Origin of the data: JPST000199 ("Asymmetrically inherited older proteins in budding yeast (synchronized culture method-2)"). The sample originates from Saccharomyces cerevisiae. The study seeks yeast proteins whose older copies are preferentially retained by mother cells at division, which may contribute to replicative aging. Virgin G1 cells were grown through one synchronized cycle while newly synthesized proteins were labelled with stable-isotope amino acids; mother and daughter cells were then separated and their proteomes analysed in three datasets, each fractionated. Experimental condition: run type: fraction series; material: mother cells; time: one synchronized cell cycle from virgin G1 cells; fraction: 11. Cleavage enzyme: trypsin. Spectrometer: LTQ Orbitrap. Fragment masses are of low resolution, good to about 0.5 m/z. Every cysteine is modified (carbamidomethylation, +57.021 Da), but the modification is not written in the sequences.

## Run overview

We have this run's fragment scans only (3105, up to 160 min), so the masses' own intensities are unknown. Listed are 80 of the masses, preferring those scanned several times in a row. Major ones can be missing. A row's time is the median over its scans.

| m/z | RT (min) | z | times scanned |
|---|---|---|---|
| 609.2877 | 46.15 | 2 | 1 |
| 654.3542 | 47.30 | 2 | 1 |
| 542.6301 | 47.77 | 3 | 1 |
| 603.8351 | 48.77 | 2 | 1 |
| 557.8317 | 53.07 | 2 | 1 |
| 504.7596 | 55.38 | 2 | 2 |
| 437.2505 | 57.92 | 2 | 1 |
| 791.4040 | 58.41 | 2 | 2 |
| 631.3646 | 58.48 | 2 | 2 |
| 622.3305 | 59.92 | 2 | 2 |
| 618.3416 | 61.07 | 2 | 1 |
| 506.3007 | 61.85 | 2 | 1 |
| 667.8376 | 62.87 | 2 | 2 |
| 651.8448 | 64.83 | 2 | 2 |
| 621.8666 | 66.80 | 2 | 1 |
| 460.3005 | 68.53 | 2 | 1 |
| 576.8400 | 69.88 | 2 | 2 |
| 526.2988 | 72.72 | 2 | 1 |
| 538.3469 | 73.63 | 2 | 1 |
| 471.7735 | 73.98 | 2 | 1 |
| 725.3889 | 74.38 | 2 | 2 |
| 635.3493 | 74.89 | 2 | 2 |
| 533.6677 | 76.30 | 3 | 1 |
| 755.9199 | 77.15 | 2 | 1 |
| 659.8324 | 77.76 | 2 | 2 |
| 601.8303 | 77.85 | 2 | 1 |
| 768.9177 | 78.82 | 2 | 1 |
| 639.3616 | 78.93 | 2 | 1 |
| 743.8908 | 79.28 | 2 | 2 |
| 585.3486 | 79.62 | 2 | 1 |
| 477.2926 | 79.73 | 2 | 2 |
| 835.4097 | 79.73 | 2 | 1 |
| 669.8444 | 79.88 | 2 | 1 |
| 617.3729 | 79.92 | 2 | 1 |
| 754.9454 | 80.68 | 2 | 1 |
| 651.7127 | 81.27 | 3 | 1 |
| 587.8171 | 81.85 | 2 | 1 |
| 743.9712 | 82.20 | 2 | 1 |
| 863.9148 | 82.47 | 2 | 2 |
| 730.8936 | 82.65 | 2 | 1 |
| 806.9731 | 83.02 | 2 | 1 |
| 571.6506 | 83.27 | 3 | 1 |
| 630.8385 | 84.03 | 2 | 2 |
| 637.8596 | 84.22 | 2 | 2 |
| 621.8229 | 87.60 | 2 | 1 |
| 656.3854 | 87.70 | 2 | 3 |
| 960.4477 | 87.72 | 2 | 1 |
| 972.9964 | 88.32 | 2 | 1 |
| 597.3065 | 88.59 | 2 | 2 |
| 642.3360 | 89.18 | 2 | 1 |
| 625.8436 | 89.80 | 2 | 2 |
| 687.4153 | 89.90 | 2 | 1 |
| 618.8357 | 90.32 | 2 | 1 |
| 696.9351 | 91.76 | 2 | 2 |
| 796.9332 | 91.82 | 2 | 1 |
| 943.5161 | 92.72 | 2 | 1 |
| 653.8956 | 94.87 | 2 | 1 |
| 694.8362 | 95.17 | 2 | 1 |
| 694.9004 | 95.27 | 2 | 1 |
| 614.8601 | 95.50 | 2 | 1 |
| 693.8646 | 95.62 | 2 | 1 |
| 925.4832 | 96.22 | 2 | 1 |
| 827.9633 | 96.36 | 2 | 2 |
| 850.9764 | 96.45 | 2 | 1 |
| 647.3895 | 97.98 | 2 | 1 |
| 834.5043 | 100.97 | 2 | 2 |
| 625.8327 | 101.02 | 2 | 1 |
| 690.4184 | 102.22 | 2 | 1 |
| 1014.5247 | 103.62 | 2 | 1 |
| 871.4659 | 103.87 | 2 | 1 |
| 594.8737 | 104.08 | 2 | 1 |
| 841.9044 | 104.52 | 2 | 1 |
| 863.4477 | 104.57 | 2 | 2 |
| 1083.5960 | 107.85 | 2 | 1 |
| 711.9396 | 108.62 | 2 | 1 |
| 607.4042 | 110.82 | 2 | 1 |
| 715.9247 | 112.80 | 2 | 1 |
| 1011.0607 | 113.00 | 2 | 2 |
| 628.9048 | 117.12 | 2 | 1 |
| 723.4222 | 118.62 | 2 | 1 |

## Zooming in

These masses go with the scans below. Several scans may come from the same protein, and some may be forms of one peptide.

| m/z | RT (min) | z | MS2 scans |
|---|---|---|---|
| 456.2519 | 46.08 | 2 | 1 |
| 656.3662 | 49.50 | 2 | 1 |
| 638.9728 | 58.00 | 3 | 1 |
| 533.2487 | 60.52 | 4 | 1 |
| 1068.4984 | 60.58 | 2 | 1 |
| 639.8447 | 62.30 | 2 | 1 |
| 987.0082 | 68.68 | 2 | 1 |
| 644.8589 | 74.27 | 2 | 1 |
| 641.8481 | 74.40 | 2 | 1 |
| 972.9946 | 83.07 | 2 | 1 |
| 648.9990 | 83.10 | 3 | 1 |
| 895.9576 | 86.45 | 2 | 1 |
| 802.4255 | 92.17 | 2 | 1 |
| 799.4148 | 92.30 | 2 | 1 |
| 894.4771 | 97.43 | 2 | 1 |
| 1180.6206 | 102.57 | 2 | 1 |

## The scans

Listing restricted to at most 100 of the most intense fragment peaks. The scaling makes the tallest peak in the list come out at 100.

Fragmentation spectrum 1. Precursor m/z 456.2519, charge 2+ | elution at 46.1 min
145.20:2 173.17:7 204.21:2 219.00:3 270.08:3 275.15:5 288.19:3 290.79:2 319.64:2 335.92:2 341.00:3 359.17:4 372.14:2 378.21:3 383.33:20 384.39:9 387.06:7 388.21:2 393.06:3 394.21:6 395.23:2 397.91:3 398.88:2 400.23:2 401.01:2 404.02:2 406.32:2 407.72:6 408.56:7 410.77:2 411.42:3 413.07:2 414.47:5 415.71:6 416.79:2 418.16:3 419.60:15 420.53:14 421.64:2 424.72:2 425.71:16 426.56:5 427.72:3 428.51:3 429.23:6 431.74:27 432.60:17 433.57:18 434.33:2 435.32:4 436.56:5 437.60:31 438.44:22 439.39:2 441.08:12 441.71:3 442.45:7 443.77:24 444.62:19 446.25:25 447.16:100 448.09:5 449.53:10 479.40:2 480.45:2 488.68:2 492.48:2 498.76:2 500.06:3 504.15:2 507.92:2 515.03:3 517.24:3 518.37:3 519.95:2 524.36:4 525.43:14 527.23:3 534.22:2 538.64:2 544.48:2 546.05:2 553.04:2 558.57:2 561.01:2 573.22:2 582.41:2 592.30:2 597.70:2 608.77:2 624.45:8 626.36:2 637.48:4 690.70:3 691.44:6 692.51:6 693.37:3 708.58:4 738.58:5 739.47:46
Interpreted peaks:
| m/z | ion |
|---|---|
| 525.43 | y5+ |
| 624.45 | y6+ +V |
| 739.47 | y7+ +D |
| 173.17 | b2+ +AT |
| 288.19 | b3+ +D |
| 518.37 | b5+ +VM |
| 270.08 | b3-H2O+ |
| 447.16 | parent-H2O++ |
Peptide candidates:
* ATDVMLAGK[Label:13C(6)] | 95%
Source protein: Adenosylhomocysteinase (SAH1, P39954)

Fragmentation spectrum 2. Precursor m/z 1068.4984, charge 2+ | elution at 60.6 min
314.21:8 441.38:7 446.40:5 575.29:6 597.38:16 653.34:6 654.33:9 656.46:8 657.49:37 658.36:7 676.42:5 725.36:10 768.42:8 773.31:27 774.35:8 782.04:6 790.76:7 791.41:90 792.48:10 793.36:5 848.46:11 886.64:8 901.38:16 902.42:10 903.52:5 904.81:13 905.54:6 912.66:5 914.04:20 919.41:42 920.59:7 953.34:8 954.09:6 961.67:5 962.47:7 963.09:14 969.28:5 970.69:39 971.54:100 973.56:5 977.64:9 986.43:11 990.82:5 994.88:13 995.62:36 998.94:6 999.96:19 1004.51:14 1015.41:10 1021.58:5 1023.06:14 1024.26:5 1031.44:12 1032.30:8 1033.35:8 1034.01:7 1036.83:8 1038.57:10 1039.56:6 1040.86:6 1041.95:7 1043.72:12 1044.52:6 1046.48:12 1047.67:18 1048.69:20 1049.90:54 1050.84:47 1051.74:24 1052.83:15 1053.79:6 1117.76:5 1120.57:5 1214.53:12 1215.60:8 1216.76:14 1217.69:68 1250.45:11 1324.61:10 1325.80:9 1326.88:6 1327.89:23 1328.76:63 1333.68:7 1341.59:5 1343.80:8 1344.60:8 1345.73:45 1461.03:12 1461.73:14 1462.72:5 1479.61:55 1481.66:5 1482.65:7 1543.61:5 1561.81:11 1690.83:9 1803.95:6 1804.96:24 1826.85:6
Interpreted peaks:
| m/z | ion |
|---|---|
| 657.49 | y5+ |
| 886.64 | y7+ +TQ |
| 1120.57 | y9+ +SF |
| 1217.69 | y10+ +P |
| 1345.73 | y11+ +Q |
| 1561.81 | y13+ +TD |
| 1690.83 | y14+ +E |
| 1804.96 | y15+ +N |
| 971.54 | y16++ +H |
| 999.96 | y17++ +G |
| 446.40 | b4+ |
| 575.29 | b5+ +E |
| 676.42 | b6+ +T |
| 791.41 | b7+ +D |
| 919.41 | b8+ +Q |
| 1250.45 | b11+ +PSF |
| 1479.61 | b13+ +TQ |
| 768.42 | y6-NH3+ |
| 1328.76 | y11-NH3+ |
| 314.21 | b3-H2O+ |
| 773.31 | b7-H2O+ |
| 901.38 | b8-H2O+ |
| 1333.68 | b12-H2O+ |
| 1461.73 | b13-H2O+ |
| 1803.95 | b16-NH3+ |
| 792.48 | b7+ 13C |
| 920.59 | b8+ 13C |
Peptide candidates:
* HGHNETDQPSFTQPLMYK[Label:13C(6)] | 99%
Source protein: 2-oxoglutarate dehydrogenase, mitochondrial (KGD1, P20967)

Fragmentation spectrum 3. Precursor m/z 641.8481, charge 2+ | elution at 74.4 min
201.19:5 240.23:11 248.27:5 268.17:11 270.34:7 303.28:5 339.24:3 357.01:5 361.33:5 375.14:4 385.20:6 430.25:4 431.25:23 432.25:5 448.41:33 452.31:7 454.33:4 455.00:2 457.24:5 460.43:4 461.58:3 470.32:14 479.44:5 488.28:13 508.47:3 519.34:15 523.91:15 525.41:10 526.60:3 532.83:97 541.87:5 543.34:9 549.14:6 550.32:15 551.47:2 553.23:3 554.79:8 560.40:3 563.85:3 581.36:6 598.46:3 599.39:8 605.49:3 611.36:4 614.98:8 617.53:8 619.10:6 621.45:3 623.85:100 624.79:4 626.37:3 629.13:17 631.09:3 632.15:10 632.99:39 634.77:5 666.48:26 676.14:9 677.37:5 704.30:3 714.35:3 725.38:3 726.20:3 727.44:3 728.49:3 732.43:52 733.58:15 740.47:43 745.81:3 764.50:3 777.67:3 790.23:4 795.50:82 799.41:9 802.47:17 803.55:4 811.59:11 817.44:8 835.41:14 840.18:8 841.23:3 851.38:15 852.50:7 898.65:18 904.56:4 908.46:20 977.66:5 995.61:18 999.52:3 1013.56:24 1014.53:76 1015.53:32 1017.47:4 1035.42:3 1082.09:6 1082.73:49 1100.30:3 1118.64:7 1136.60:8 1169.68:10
Interpreted peaks:
| m/z | ion |
|---|---|
| 248.27 | y2+ +TK |
| 361.33 | y3+ +L |
| 448.41 | y4+ +S |
| 519.34 | y5+ +A |
| 666.48 | y6+ +F |
| 795.50 | y7+ +E |
| 908.46 | y8+ +I |
| 995.61 | y9+ +S |
| 1082.73 | y10+ +S |
| 1169.68 | y11+ +S |
| 201.19 | b2+ +IS |
| 375.14 | b4+ +SS |
| 488.28 | b5+ +I |
| 617.53 | b6+ +E |
| 764.50 | b7+ +F |
| 835.41 | b8+ +A |
| 1136.60 | b11+ +SLT |
| 431.25 | y4-NH3+ |
| 977.66 | y9-H2O+ |
| 270.34 | b3-H2O+ |
| 470.32 | b5-H2O+ |
| 599.39 | b6-H2O+ |
| 817.44 | b8-H2O+ |
| 904.56 | b9-H2O+ |
| 1118.64 | b11-H2O+ |
| 460.43 | a5+ |
| 632.99 | parent-H2O++ |
| 432.25 | y4-NH3+ 13C |
Peptide candidates:
* ISSSIEFASLTK | 99%
Source protein: D-arabinose dehydrogenase [NAD(P)+] heavy chain (ARA1, P38115)

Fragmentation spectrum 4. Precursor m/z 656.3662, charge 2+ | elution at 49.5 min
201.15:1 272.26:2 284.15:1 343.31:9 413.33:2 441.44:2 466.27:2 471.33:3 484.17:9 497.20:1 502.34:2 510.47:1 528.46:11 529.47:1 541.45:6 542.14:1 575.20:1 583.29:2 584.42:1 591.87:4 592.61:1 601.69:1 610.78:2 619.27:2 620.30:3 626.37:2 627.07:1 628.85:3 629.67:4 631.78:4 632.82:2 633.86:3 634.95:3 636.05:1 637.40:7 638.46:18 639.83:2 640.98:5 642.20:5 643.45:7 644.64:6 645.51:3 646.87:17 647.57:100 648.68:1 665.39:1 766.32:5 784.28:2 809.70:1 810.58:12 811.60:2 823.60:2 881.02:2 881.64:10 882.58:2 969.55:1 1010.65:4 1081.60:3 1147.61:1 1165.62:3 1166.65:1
Interpreted peaks: no assignments
Peptide candidates: not identified

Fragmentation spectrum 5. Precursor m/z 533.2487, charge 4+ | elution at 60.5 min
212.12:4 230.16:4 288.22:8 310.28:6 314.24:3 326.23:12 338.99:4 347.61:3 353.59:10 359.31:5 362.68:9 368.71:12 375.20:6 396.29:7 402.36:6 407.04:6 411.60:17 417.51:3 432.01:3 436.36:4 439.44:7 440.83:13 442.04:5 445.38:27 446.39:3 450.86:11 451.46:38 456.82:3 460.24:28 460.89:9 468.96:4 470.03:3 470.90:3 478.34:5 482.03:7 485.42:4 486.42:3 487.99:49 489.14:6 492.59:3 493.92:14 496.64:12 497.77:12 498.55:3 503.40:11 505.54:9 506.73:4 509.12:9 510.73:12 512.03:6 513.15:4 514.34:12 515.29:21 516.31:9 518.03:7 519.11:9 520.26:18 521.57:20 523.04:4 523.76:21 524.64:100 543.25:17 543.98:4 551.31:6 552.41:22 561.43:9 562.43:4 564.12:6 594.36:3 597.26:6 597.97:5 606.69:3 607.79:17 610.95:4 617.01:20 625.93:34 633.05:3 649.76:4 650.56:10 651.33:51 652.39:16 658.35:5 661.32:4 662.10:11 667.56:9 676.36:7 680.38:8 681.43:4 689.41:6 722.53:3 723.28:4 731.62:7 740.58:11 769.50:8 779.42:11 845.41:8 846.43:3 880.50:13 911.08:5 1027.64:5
Interpreted peaks:
| m/z | ion |
|---|---|
| 310.28 | y2+ +YK |
| 651.33 | y5+ +PLM |
| 326.23 | y5++ |
| 779.42 | y6+ +Q |
| 880.50 | y7+ +T |
| 440.83 | y7++ |
| 1027.64 | y8+ +F |
| 514.34 | y8++ |
| 460.24 | b8++ |
| 509.12 | b9++ +P |
| 552.41 | b10++ +S |
| 368.71 | b10+++ |
| 625.93 | b11++ +F |
| 451.46 | b12+++ +T |
| 740.58 | b13++ +Q |
| 845.41 | b15++ +PL |
| 607.79 | b16+++ +M |
| 543.25 | b10-H2O++ |
| 652.39 | y5+ 13C |
Peptide candidates:
* HGHNETDQPSFTQPLMYK | 99%
Source protein: 2-oxoglutarate dehydrogenase, mitochondrial (KGD1, P20967)

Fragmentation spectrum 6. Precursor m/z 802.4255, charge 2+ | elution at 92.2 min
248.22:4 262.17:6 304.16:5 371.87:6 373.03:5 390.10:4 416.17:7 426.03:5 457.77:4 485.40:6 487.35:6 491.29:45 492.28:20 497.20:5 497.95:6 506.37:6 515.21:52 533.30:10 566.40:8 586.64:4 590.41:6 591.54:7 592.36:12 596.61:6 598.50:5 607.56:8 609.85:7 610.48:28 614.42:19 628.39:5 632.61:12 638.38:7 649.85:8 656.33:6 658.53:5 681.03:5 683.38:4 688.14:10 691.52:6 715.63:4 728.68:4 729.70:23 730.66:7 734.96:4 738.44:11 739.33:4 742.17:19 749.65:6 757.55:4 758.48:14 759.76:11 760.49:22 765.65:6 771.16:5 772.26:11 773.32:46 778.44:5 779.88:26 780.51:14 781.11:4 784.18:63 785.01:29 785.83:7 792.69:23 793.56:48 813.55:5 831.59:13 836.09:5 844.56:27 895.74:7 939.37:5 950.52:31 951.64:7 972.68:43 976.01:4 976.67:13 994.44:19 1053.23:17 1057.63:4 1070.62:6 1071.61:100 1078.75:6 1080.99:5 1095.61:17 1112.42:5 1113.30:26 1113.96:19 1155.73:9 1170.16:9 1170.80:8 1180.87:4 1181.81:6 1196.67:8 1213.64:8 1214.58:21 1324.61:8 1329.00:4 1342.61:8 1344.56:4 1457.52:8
Interpreted peaks:
| m/z | ion |
|---|---|
| 497.20 | y4+ |
| 610.48 | y5+ +L |
| 773.32 | y6+ +Y |
| 844.56 | y7+ +A |
| 972.68 | y8+ +Q |
| 1071.61 | y9+ +V |
| 1170.80 | y10+ +V |
| 738.44 | y13++ +FGT |
| 533.30 | b6+ |
| 760.49 | b8+ +VQ |
| 831.59 | b9+ +A |
| 994.44 | b10+ +Y |
| 592.36 | y5-H2O+ |
| 729.70 | y13-H2O++ |
| 515.21 | b6-H2O+ |
| 614.42 | b7-H2O+ |
| 813.55 | b9-H2O+ |
| 248.22 | a3+ |
| 793.56 | parent-H2O++ |
Peptide candidates:
* GAFGTVVQAYLTQDK[Label:13C(6)] | 99%
Source protein: Protein kinase MCK1 (MCK1, P21965)

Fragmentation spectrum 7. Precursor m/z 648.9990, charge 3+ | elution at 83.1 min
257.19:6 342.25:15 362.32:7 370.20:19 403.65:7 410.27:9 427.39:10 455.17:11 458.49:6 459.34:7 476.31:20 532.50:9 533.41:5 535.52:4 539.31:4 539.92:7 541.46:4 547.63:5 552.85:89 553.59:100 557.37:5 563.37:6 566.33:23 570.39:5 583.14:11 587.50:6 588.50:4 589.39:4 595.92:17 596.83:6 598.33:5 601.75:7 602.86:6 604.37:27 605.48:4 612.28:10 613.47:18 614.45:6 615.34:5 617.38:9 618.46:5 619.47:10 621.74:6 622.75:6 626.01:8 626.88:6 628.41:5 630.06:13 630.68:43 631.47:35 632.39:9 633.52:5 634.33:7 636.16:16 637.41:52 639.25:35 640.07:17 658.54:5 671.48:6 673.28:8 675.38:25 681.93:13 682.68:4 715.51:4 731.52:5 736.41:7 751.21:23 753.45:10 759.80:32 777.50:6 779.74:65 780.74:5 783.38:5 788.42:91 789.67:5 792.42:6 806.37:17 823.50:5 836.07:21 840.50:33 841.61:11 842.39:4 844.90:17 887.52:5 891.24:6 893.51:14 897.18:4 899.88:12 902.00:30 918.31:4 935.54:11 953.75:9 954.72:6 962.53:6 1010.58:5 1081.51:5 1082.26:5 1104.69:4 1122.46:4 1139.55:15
Interpreted peaks:
| m/z | ion |
|---|---|
| 362.32 | y3+ +SQK |
| 476.31 | y4+ +N |
| 604.37 | y5+ +Q |
| 675.38 | y6+ +A |
| 806.37 | y7+ +M |
| 935.54 | y8+ +E |
| 553.59 | y10++ +GL |
| 681.93 | y13++ +AVS |
| 731.52 | y14++ +V |
| 759.80 | y15++ +G |
| 788.42 | y16++ +G |
| 844.90 | y17++ +L |
| 902.00 | y18++ +N |
| 370.20 | b4+ |
| 427.39 | b5+ +G |
| 753.45 | b9+ |
| 840.50 | b10+ +S |
| 1010.58 | b12+ +GL |
| 1139.55 | b13+ +E |
| 636.16 | b14++ +M |
| 792.42 | b17++ +AQN |
| 899.88 | b19++ +SQ |
| 410.27 | b5-NH3+ |
| 566.33 | b7-NH3+ |
| 736.41 | b9-NH3+ |
| 342.25 | a4+ |
| 637.41 | b8-NH3+ or y12-H2O++ |
| 836.07 | b18++ or y17-H2O++ |
| 605.48 | y5+ 13C |
| 841.61 | b10+ 13C |
Peptide candidates:
* AANLGGVAVSGLEMAQNSQK | 99%
Source protein: NADP-specific glutamate dehydrogenase 2 (GDH3, P39708)

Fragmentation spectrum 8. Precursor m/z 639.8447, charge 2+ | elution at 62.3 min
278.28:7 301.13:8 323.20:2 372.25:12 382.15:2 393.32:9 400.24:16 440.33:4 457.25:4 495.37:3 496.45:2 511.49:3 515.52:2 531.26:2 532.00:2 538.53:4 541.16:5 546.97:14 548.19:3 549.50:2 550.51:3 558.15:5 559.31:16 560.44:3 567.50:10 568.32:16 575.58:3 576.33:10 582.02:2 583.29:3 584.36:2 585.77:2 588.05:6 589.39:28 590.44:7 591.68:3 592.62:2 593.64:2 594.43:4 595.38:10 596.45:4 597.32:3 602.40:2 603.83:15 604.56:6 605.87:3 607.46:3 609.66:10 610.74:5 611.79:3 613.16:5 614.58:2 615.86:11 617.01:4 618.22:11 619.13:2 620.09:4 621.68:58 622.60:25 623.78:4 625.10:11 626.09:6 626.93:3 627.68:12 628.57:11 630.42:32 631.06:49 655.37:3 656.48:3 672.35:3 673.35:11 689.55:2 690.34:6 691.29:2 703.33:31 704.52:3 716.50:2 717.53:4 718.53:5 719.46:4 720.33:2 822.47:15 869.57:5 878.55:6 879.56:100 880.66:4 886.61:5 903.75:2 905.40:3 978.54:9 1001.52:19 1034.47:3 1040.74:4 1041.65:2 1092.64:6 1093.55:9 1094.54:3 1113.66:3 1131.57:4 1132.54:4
Interpreted peaks:
| m/z | ion |
|---|---|
| 595.38 | y5+ |
| 822.47 | y7+ +LN |
| 879.56 | y8+ +G |
| 978.54 | y9+ +V |
| 1092.64 | y10+ +N |
| 546.97 | y10++ |
| 301.13 | b3+ +VSN |
| 400.24 | b4+ +V |
| 457.25 | b5+ +G |
| 372.25 | a4+ |
| 631.06 | parent-H2O++ |
| 596.45 | y5+ 13C |
Peptide candidates:
* VSNVGLNPVDMK[Label:13C(6)] | 99%
Source protein: Protein AST1 (AST1, P35183)

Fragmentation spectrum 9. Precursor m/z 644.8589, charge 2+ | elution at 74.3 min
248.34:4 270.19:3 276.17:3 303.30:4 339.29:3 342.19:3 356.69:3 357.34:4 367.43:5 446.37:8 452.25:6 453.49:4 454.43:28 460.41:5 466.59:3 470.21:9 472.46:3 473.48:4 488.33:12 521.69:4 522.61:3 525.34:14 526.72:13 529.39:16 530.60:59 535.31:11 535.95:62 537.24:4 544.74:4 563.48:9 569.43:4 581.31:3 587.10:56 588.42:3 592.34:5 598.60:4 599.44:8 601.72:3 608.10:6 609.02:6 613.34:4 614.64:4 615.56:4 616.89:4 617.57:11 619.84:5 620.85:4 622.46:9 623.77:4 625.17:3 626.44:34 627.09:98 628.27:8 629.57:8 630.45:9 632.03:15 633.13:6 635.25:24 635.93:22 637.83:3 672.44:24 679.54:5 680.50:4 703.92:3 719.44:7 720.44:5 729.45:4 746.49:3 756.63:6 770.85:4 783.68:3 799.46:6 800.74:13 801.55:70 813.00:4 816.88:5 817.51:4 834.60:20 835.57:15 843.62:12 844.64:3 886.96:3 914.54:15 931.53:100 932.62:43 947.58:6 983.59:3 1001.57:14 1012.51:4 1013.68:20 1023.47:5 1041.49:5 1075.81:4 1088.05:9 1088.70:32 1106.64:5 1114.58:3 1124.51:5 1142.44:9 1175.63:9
Against scan 3, the neutral mass is about 6.02 Da heavier. The peaks in common include scan 3's b5+. Moved by the same mass: scan 3's y3+ to 367.43, y4+ to 454.43, y5+ to 525.34, y6+ to 672.44, y7+ to 801.55.
Interpreted peaks:
| m/z | ion |
|---|---|
| 367.43 | y3+ +LTK[Label:13C(6)] |
| 454.43 | y4+ +S |
| 525.34 | y5+ +A |
| 672.44 | y6+ +F |
| 801.55 | y7+ +E |
| 914.54 | y8+ +I |
| 1001.57 | y9+ +S |
| 1088.70 | y10+ +S |
| 1175.63 | y11+ +S |
| 488.33 | b5+ |
| 983.59 | y9-H2O+ |
| 535.95 | y10-H2O++ |
| 270.19 | b3-H2O+ |
| 470.21 | b5-H2O+ |
| 599.44 | b6-H2O+ |
| 746.49 | b7-H2O+ |
| 817.51 | b8-H2O+ |
| 460.41 | a5+ |
| 635.93 | parent-H2O++ |
Peptide candidates:
* ISSSIEFASLTK[Label:13C(6)] | 99%
Source protein: D-arabinose dehydrogenase [NAD(P)+] heavy chain (ARA1, P38115)

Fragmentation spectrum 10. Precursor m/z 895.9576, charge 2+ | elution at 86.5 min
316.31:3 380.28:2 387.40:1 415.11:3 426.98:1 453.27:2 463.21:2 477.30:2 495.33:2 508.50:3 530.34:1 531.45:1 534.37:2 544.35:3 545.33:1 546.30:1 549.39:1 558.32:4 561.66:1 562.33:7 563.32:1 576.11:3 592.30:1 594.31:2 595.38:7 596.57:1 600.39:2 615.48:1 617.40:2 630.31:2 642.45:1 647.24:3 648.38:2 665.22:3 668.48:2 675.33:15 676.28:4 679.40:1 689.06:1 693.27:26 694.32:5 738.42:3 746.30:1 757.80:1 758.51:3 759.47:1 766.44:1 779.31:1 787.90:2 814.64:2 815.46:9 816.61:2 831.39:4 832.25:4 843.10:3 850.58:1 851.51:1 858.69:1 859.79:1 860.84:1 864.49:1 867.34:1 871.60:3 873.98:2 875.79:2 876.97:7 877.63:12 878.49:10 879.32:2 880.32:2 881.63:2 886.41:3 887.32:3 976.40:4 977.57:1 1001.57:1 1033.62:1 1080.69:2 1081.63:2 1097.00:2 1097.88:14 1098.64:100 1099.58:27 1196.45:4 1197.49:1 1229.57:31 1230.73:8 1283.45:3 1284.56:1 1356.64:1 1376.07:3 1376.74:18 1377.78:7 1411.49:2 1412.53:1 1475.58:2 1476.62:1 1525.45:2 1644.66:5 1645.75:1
Interpreted peaks:
| m/z | ion |
|---|---|
| 595.38 | y6+ |
| 758.51 | y7+ +Y |
| 815.46 | y8+ +G |
| 1098.64 | y11+ +PVS |
| 1229.57 | y12+ +M |
| 1376.74 | y13+ +F |
| 738.42 | y14++ +V |
| 316.31 | b3+ +TDV |
| 415.11 | b4+ +V |
| 562.33 | b5+ +F |
| 693.27 | b6+ +M |
| 976.40 | b9+ +PVS |
| 1196.45 | b11+ +GY |
| 1080.69 | y11-H2O+ |
| 544.35 | b5-H2O+ |
| 675.33 | b6-H2O+ |
| 871.60 | b8-H2O+ |
| 545.33 | b5-H2O+ 13C |
| 563.32 | b5+ 13C |
| 596.57 | y6+ 13C |
| 676.28 | b6-H2O+ 13C |
| 694.32 | b6+ 13C |
| 759.47 | y7+ 13C |
| 816.61 | y8+ 13C |
| 977.57 | b9+ 13C |
| 1099.58 | y11+ 13C |
| 1197.49 | b11+ 13C |
| 1230.73 | y12+ 13C |
| 1377.78 | y13+ 13C |
Peptide candidates:
* TDVVFMPVSGYSGANLK[Label:13C(6)] | 99%
Source protein: Eukaryotic peptide chain release factor GTP-binding subunit (SUP35, P05453)

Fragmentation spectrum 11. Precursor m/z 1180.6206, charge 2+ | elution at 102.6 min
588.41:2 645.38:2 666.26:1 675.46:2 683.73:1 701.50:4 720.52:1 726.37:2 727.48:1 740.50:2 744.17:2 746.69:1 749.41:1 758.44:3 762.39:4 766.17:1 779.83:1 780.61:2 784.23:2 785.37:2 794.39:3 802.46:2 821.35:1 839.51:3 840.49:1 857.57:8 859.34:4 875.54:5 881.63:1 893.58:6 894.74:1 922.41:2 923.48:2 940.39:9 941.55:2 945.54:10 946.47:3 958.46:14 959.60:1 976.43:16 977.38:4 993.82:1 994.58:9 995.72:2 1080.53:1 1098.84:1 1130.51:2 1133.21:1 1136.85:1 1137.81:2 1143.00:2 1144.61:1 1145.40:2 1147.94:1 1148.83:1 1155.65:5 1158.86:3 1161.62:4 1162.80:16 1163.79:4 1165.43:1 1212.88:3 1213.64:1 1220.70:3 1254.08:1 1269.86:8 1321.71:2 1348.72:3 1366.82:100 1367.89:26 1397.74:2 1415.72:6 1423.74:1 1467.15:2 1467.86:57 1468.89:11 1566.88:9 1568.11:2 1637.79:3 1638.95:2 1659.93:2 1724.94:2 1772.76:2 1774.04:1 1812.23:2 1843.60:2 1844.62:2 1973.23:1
Interpreted peaks:
| m/z | ion |
|---|---|
| 588.41 | y5+ |
| 701.50 | y6+ +L |
| 945.54 | y8+ +PF |
| 1155.65 | y10+ +PL |
| 1212.88 | y11+ +G |
| 1269.86 | y12+ +G |
| 1366.82 | y13+ +P |
| 1467.86 | y14+ +T |
| 1566.88 | y15+ +V |
| 1724.94 | y17+ +SA |
| 794.39 | b9+ |
| 893.58 | b10+ +V |
| 994.58 | b11+ +T |
| 1415.72 | b16+ |
| 1348.72 | y13-H2O+ |
| 875.54 | b10-H2O+ |
| 976.43 | b11-H2O+ |
| 894.74 | b10+ 13C |
| 946.47 | y8+ 13C |
| 977.38 | b11-H2O+ 13C |
| 995.72 | b11+ 13C |
| 1367.89 | y13+ 13C |
| 1468.89 | y14+ 13C |
Peptide candidates:
* ISSSSSSSAVTPGGPLPFLAEIQK | 99%
Source protein: Verprolin (VRP1, P37370)

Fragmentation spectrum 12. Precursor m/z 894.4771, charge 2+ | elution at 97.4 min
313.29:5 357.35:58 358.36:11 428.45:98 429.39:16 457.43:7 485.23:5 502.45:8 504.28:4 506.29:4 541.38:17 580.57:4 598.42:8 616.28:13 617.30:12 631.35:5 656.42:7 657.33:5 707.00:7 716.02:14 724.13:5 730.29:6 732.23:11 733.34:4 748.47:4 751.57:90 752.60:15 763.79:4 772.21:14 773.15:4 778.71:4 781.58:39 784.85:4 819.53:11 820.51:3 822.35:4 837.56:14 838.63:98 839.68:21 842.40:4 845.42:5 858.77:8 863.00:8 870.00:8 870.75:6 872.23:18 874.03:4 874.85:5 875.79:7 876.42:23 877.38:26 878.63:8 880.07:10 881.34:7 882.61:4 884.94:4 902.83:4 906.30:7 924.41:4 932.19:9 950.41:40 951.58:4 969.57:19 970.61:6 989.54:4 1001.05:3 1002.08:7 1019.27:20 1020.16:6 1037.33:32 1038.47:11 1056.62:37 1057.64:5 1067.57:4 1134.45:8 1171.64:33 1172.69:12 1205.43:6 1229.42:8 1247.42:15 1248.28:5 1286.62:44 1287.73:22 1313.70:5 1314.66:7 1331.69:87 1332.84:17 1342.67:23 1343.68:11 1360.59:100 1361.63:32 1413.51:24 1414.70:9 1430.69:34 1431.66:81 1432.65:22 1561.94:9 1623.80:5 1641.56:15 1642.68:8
Interpreted peaks:
| m/z | ion |
|---|---|
| 357.35 | y3+ +PIK |
| 428.45 | y4+ +A |
| 541.38 | y5+ +I |
| 751.57 | y7+ +PI |
| 838.63 | y8+ +S |
| 969.57 | y9+ +M |
| 1056.62 | y10+ +S |
| 1171.64 | y11+ +D |
| 1331.69 | y12+ +C |
| 1430.69 | y13+ +V |
| 716.02 | y13++ |
| 1561.94 | y14+ +M |
| 781.58 | y14++ |
| 457.43 | b4+ |
| 617.30 | b5+ +C |
| 732.23 | b6+ +D |
| 819.53 | b7+ +S |
| 950.41 | b8+ +M |
| 1037.33 | b9+ +S |
| 1134.45 | b10+ +P |
| 1360.59 | b12+ +II |
| 1431.66 | b13+ +A |
| 1313.70 | y12-H2O+ |
| 1314.66 | y12-NH3+ |
| 1342.67 | b12-H2O+ |
| 1623.80 | b15-H2O+ |
| 429.39 | y4+ 13C |
| 733.34 | b6+ 13C |
| 752.60 | y7+ 13C |
| 839.68 | y8+ 13C |
| 970.61 | y9+ 13C |
| 1038.47 | b9+ 13C |
| 1057.64 | y10+ 13C |
| 1172.69 | y11+ 13C |
| 1332.84 | y12+ 13C |
| 1343.68 | b12-H2O+ 13C |
| 1361.63 | b12+ 13C |
| 1432.65 | b13+ 13C |
Peptide candidates:
* LIMVCDSMSPIIAPIK | 99%
Source protein: Replication factor C subunit 5 (RFC5, P38251)

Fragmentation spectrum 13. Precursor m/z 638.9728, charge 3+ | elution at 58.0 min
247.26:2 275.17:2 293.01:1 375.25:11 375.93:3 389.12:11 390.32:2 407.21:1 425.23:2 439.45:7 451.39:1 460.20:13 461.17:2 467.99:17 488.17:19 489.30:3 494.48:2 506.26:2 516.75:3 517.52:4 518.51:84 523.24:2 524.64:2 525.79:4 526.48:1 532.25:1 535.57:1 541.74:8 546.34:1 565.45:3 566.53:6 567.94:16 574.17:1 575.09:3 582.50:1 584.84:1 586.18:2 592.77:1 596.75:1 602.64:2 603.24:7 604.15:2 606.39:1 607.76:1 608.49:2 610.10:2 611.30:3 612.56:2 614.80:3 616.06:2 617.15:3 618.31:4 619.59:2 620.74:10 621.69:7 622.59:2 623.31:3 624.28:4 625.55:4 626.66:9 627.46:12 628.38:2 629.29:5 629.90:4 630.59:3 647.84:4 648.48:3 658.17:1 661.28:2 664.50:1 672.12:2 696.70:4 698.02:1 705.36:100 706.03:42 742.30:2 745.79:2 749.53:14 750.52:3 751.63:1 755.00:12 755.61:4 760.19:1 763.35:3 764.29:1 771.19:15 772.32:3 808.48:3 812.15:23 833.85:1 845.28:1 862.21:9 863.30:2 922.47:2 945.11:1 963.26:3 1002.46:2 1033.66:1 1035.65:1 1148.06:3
Interpreted peaks:
| m/z | ion |
|---|---|
| 425.23 | y3+ +SYR |
| 749.53 | y6+ +PQV |
| 375.25 | y6++ |
| 467.99 | y8++ +GK |
| 518.51 | y9++ +T |
| 567.94 | y10++ +V |
| 647.84 | y11++ +C |
| 705.36 | y12++ +D |
| 755.00 | y13++ +V |
| 812.15 | y14++ +N |
| 541.74 | y14+++ |
| 275.17 | b2-H2O+ |
| 389.12 | b3-H2O+ |
| 488.17 | b4-H2O+ |
| 603.24 | b5-H2O+ |
| 763.35 | b6-H2O+ |
| 862.21 | b15-H2O++ or b7-H2O+ |
| 489.30 | b4-H2O+ 13C |
| 604.15 | b5-H2O+ 13C |
| 750.52 | y6+ 13C |
| 764.29 | b6-H2O+ 13C |
Peptide candidates:
* EYNVDCVTGKPQVSYR | 99%
Source protein: Elongation factor G, mitochondrial (MEF1, P25039)

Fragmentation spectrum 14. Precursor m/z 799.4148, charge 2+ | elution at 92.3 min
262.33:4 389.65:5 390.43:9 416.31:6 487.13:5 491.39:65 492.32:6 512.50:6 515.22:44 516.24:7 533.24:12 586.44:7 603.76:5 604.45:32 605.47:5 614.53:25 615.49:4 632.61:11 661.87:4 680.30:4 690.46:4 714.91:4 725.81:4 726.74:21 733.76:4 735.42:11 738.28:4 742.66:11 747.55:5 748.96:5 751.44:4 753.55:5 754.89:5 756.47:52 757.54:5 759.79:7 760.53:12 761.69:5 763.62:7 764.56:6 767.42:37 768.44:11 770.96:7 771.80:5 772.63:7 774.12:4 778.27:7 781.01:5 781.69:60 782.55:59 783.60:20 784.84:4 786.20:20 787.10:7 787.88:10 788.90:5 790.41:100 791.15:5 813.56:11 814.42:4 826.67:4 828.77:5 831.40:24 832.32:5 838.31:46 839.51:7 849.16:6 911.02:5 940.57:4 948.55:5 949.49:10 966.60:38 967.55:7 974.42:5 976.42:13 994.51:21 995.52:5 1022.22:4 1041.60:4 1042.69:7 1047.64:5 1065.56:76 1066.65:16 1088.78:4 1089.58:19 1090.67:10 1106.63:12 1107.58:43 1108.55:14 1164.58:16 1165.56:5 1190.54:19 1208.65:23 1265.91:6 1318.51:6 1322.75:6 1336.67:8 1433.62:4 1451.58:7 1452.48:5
Against scan 6, the neutral mass is about 6.02 Da lighter. The peaks in common include that scan's b6+, b8+, b9+ and b10+. Shifted by that mass: that scan's y4+ to 491.39, y5+ to 604.45, y6+ to 767.42, y7+ to 838.31, y8+ to 966.60.
Interpreted peaks:
| m/z | ion |
|---|---|
| 491.39 | y4+ |
| 604.45 | y5+ +L |
| 767.42 | y6+ +Y |
| 838.31 | y7+ +A |
| 966.60 | y8+ +Q |
| 1065.56 | y9+ +V |
| 1164.58 | y10+ +V |
| 1322.75 | y12+ +GT |
| 661.87 | y12++ |
| 735.42 | y13++ +F |
| 770.96 | y14++ +A |
| 533.24 | b6+ |
| 760.53 | b8+ +VQ |
| 831.40 | b9+ +A |
| 994.51 | b10+ +Y |
| 1107.58 | b11+ +L |
| 1208.65 | b12+ +T |
| 1336.67 | b13+ +Q |
| 948.55 | y8-H2O+ |
| 949.49 | y8-NH3+ |
| 1047.64 | y9-H2O+ |
| 515.22 | b6-H2O+ |
| 813.56 | b9-H2O+ |
| 976.42 | b10-H2O+ |
| 1089.58 | b11-H2O+ |
| 1190.54 | b12-H2O+ |
| 1433.62 | b14-H2O+ |
| 790.41 | parent-H2O++ |
| 492.32 | y4+ 13C |
| 516.24 | b6-H2O+ 13C |
| 605.47 | y5+ 13C |
| 761.69 | b8+ 13C |
| 768.44 | y6+ 13C |
| 832.32 | b9+ 13C |
| 839.51 | y7+ 13C |
| 967.55 | y8+ 13C |
| 995.52 | b10+ 13C |
| 1066.65 | y9+ 13C |
| 1090.67 | b11-H2O+ 13C |
| 1108.55 | b11+ 13C |
| 1165.56 | y10+ 13C |
Peptide candidates:
* GAFGTVVQAYLTQDK | 99%
Source protein: Protein kinase MCK1 (MCK1, P21965)

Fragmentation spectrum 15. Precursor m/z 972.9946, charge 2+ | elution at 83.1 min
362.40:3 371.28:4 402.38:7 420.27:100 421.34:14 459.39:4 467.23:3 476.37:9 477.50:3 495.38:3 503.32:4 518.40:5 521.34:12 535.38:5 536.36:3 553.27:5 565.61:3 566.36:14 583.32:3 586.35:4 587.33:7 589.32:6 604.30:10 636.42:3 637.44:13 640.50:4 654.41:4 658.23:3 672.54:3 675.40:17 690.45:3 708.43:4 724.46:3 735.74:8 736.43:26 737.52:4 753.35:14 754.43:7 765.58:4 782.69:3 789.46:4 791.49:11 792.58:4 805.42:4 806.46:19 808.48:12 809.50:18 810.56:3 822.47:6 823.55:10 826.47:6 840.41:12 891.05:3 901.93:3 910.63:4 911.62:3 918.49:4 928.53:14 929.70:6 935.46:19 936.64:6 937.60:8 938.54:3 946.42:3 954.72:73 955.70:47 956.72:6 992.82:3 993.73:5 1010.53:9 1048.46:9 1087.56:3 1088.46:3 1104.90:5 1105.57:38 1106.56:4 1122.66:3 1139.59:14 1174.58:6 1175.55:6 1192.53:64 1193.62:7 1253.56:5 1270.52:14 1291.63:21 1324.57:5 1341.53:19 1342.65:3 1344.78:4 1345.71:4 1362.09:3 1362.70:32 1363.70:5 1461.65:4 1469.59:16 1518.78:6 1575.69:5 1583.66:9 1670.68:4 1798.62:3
The same neutral mass as scan 7, in a different charge state and at about the same time. Shared peaks include that scan's b12+, b13+, y4+, y5+, y6+, y7+, y8+ and y10++.
Interpreted peaks:
| m/z | ion |
|---|---|
| 476.37 | y4+ |
| 604.30 | y5+ +Q |
| 675.40 | y6+ +A |
| 806.46 | y7+ +M |
| 935.46 | y8+ +E |
| 1048.46 | y9+ +L |
| 1105.57 | y10+ +G |
| 553.27 | y10++ |
| 1192.53 | y11+ +S |
| 1291.63 | y12+ +V |
| 1362.70 | y13+ +A |
| 1461.65 | y14+ +V |
| 1518.78 | y15+ +G |
| 1575.69 | y16+ +G |
| 937.60 | y19++ +ANL |
| 583.32 | b7+ |
| 654.41 | b8+ +A |
| 753.35 | b9+ +V |
| 840.41 | b10+ +S |
| 1010.53 | b12+ +GL |
| 1139.59 | b13+ +E |
| 1270.52 | b14+ +M |
| 1341.53 | b15+ +A |
| 1469.59 | b16+ +Q |
| 1583.66 | b17+ +N |
| 586.35 | y5-H2O+ |
| 587.33 | y5-NH3+ |
| 658.23 | y6-NH3+ |
| 1087.56 | y10-H2O+ |
| 1174.58 | y11-H2O+ |
| 1175.55 | y11-NH3+ |
| 1344.78 | y13-H2O+ |
| 1345.71 | y13-NH3+ |
| 928.53 | y19-H2O++ |
| 467.23 | b6-NH3+ |
| 566.36 | b7-NH3+ |
| 636.42 | b8-H2O+ |
| 736.43 | b9-NH3+ |
| 822.47 | b10-H2O+ |
| 823.55 | b10-NH3+ |
| 1122.66 | b13-NH3+ |
| 1253.56 | b14-NH3+ |
| 1324.57 | b15-NH3+ |
| 637.44 | b8-NH3+ or y12-H2O++ |
| 477.50 | y4+ 13C |
| 737.52 | b9-NH3+ 13C |
| 754.43 | b9+ 13C |
| 936.64 | y8+ 13C |
| 1106.56 | y10+ 13C |
| 1193.62 | y11+ 13C |
| 1342.65 | b15+ 13C |
| 1363.70 | y13+ 13C |
Peptide candidates:
* AANLGGVAVSGLEMAQNSQK | 99%
Source protein: NADP-specific glutamate dehydrogenase 2 (GDH3, P39708)

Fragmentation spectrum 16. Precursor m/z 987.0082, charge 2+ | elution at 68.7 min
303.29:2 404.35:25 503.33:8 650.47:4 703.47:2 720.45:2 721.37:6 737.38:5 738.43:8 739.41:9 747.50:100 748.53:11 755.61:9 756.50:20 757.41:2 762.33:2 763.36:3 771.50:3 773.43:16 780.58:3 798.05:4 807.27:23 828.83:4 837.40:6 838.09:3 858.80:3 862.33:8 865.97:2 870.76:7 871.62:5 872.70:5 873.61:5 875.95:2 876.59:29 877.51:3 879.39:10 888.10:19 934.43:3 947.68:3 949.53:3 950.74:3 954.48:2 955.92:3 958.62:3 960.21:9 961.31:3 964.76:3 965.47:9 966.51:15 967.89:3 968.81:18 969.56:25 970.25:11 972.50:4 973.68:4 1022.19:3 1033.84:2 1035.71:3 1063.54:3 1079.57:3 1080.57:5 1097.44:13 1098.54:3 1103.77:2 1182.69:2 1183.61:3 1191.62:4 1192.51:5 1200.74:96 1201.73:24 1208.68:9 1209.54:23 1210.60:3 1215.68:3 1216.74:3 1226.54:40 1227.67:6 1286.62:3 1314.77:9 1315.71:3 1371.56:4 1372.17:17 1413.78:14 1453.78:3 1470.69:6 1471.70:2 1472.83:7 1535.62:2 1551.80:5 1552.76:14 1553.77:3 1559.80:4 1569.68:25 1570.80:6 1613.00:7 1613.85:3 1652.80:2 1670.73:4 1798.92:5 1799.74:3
Interpreted peaks:
| m/z | ion |
|---|---|
| 303.29 | y2+ +QR |
| 404.35 | y3+ +T |
| 503.33 | y4+ +V |
| 650.47 | y5+ +F |
| 747.50 | y6+ +P |
| 876.59 | y7+ +E |
| 1103.77 | y9+ +IN |
| 1200.74 | y10+ +P |
| 1314.77 | y11+ +N |
| 1472.83 | y13+ +TG |
| 1559.80 | y14+ +S |
| 780.58 | y14++ |
| 888.10 | y16++ +TN |
| 773.43 | b8+ |
| 1226.54 | b12+ |
| 1470.69 | b14+ +PF |
| 1798.92 | b17+ +VTQ |
| 972.50 | y8-H2O+ |
| 1182.69 | y10-H2O+ |
| 1183.61 | y10-NH3+ |
| 756.50 | b8-NH3+ |
| 966.51 | b10-NH3+ |
| 1079.57 | b11-H2O+ |
| 1080.57 | b11-NH3+ |
| 1208.68 | b12-H2O+ |
| 1453.78 | b14-NH3+ |
| 1551.80 | b15-H2O+ |
| 1552.76 | b15-NH3+ |
| 748.53 | y6+ 13C |
| 757.41 | b8-NH3+ 13C |
| 877.51 | y7+ 13C |
| 1201.73 | y10+ 13C |
| 1227.67 | b12+ 13C |
| 1315.71 | y11+ 13C |
| 1471.70 | b14+ 13C |
| 1553.77 | b15-NH3+ 13C |
| 1799.74 | b17+ 13C |
Peptide candidates:
* VVTNSTGNPINEPFVTQR | 99%
Source protein: Peroxisomal catalase A (CTA1, P15202)

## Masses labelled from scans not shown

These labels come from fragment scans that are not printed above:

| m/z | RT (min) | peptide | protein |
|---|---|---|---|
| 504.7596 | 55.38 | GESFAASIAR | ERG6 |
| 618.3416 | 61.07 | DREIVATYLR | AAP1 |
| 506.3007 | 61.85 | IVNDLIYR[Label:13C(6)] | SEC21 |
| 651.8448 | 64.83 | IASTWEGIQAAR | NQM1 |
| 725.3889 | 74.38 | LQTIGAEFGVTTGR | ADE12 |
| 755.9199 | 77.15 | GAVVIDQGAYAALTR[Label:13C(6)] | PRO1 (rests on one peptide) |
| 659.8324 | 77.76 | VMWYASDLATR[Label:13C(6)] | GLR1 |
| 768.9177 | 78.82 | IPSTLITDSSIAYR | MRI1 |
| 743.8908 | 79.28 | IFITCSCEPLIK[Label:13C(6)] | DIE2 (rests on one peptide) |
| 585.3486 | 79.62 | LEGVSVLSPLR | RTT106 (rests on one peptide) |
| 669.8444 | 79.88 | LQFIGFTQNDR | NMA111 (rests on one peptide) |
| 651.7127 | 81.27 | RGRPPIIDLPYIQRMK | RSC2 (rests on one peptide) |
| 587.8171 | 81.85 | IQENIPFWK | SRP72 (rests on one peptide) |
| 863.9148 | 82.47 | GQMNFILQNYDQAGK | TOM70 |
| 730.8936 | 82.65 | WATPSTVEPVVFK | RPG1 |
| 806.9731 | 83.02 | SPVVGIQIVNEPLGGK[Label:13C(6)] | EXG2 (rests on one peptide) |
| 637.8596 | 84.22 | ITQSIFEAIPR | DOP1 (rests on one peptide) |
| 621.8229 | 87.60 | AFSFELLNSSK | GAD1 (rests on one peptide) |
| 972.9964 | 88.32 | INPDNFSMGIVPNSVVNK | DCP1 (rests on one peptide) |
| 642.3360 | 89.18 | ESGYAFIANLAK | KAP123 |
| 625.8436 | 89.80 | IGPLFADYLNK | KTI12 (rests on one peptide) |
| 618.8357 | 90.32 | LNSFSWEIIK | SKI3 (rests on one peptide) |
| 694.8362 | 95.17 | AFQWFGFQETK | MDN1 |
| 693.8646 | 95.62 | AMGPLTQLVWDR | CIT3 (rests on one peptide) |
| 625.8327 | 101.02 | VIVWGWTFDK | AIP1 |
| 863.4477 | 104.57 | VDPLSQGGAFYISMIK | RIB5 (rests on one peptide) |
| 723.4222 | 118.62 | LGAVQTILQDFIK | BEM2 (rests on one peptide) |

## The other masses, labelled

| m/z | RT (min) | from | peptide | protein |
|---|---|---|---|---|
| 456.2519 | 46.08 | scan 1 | ATDVMLAGK[Label:13C(6)] | SAH1 |
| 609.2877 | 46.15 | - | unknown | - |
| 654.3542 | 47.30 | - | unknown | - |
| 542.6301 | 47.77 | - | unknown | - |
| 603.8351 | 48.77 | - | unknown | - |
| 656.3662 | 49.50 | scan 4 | unknown | - |
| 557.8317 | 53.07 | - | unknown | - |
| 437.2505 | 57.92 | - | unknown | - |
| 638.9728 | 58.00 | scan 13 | EYNVDCVTGKPQVSYR | MEF1 |
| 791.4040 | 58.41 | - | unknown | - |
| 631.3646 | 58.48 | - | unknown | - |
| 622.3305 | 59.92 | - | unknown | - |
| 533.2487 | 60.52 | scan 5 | HGHNETDQPSFTQPLMYK | KGD1 |
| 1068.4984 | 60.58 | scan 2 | HGHNETDQPSFTQPLMYK[Label:13C(6)] | KGD1 |
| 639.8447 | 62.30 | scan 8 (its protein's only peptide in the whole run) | VSNVGLNPVDMK[Label:13C(6)] | AST1 (rests on one peptide) |
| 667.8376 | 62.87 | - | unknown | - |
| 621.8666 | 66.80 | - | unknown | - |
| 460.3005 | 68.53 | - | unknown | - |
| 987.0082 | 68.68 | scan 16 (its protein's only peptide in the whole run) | VVTNSTGNPINEPFVTQR | CTA1 (rests on one peptide) |
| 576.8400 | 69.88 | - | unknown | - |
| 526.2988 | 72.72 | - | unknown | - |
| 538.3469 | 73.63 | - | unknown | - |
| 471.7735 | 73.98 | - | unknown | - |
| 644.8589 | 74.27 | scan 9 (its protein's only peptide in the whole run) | ISSSIEFASLTK[Label:13C(6)] | ARA1 (rests on one peptide) |
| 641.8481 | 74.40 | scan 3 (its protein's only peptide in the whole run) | ISSSIEFASLTK | ARA1 (rests on one peptide) |
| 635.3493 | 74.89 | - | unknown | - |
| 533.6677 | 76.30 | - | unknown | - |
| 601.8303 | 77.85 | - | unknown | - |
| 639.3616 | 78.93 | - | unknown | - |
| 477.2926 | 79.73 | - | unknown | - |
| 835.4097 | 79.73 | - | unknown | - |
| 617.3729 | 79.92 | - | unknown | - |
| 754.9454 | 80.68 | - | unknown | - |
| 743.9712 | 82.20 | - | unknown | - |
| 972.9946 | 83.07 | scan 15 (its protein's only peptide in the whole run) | AANLGGVAVSGLEMAQNSQK | GDH3 (rests on one peptide) |
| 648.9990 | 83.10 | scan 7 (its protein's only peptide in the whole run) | AANLGGVAVSGLEMAQNSQK | GDH3 (rests on one peptide) |
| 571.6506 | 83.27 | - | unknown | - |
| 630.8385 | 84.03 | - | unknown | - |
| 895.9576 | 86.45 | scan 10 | TDVVFMPVSGYSGANLK[Label:13C(6)] | SUP35 |
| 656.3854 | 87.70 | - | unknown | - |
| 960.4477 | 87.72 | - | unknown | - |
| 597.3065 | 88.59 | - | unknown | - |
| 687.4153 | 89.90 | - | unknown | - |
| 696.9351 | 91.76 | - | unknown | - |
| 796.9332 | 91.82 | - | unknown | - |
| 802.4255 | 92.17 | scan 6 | GAFGTVVQAYLTQDK[Label:13C(6)] | MCK1 |
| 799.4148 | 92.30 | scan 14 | GAFGTVVQAYLTQDK | MCK1 |
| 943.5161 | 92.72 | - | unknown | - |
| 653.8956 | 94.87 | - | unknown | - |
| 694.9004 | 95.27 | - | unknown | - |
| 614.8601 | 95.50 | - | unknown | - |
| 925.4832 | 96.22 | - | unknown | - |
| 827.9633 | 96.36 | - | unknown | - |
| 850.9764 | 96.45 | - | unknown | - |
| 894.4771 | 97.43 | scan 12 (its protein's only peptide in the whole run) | LIMVCDSMSPIIAPIK | RFC5 (rests on one peptide) |
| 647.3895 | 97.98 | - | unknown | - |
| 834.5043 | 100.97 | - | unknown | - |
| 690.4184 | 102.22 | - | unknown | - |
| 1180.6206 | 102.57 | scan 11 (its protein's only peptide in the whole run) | ISSSSSSSAVTPGGPLPFLAEIQK | VRP1 (rests on one peptide) |
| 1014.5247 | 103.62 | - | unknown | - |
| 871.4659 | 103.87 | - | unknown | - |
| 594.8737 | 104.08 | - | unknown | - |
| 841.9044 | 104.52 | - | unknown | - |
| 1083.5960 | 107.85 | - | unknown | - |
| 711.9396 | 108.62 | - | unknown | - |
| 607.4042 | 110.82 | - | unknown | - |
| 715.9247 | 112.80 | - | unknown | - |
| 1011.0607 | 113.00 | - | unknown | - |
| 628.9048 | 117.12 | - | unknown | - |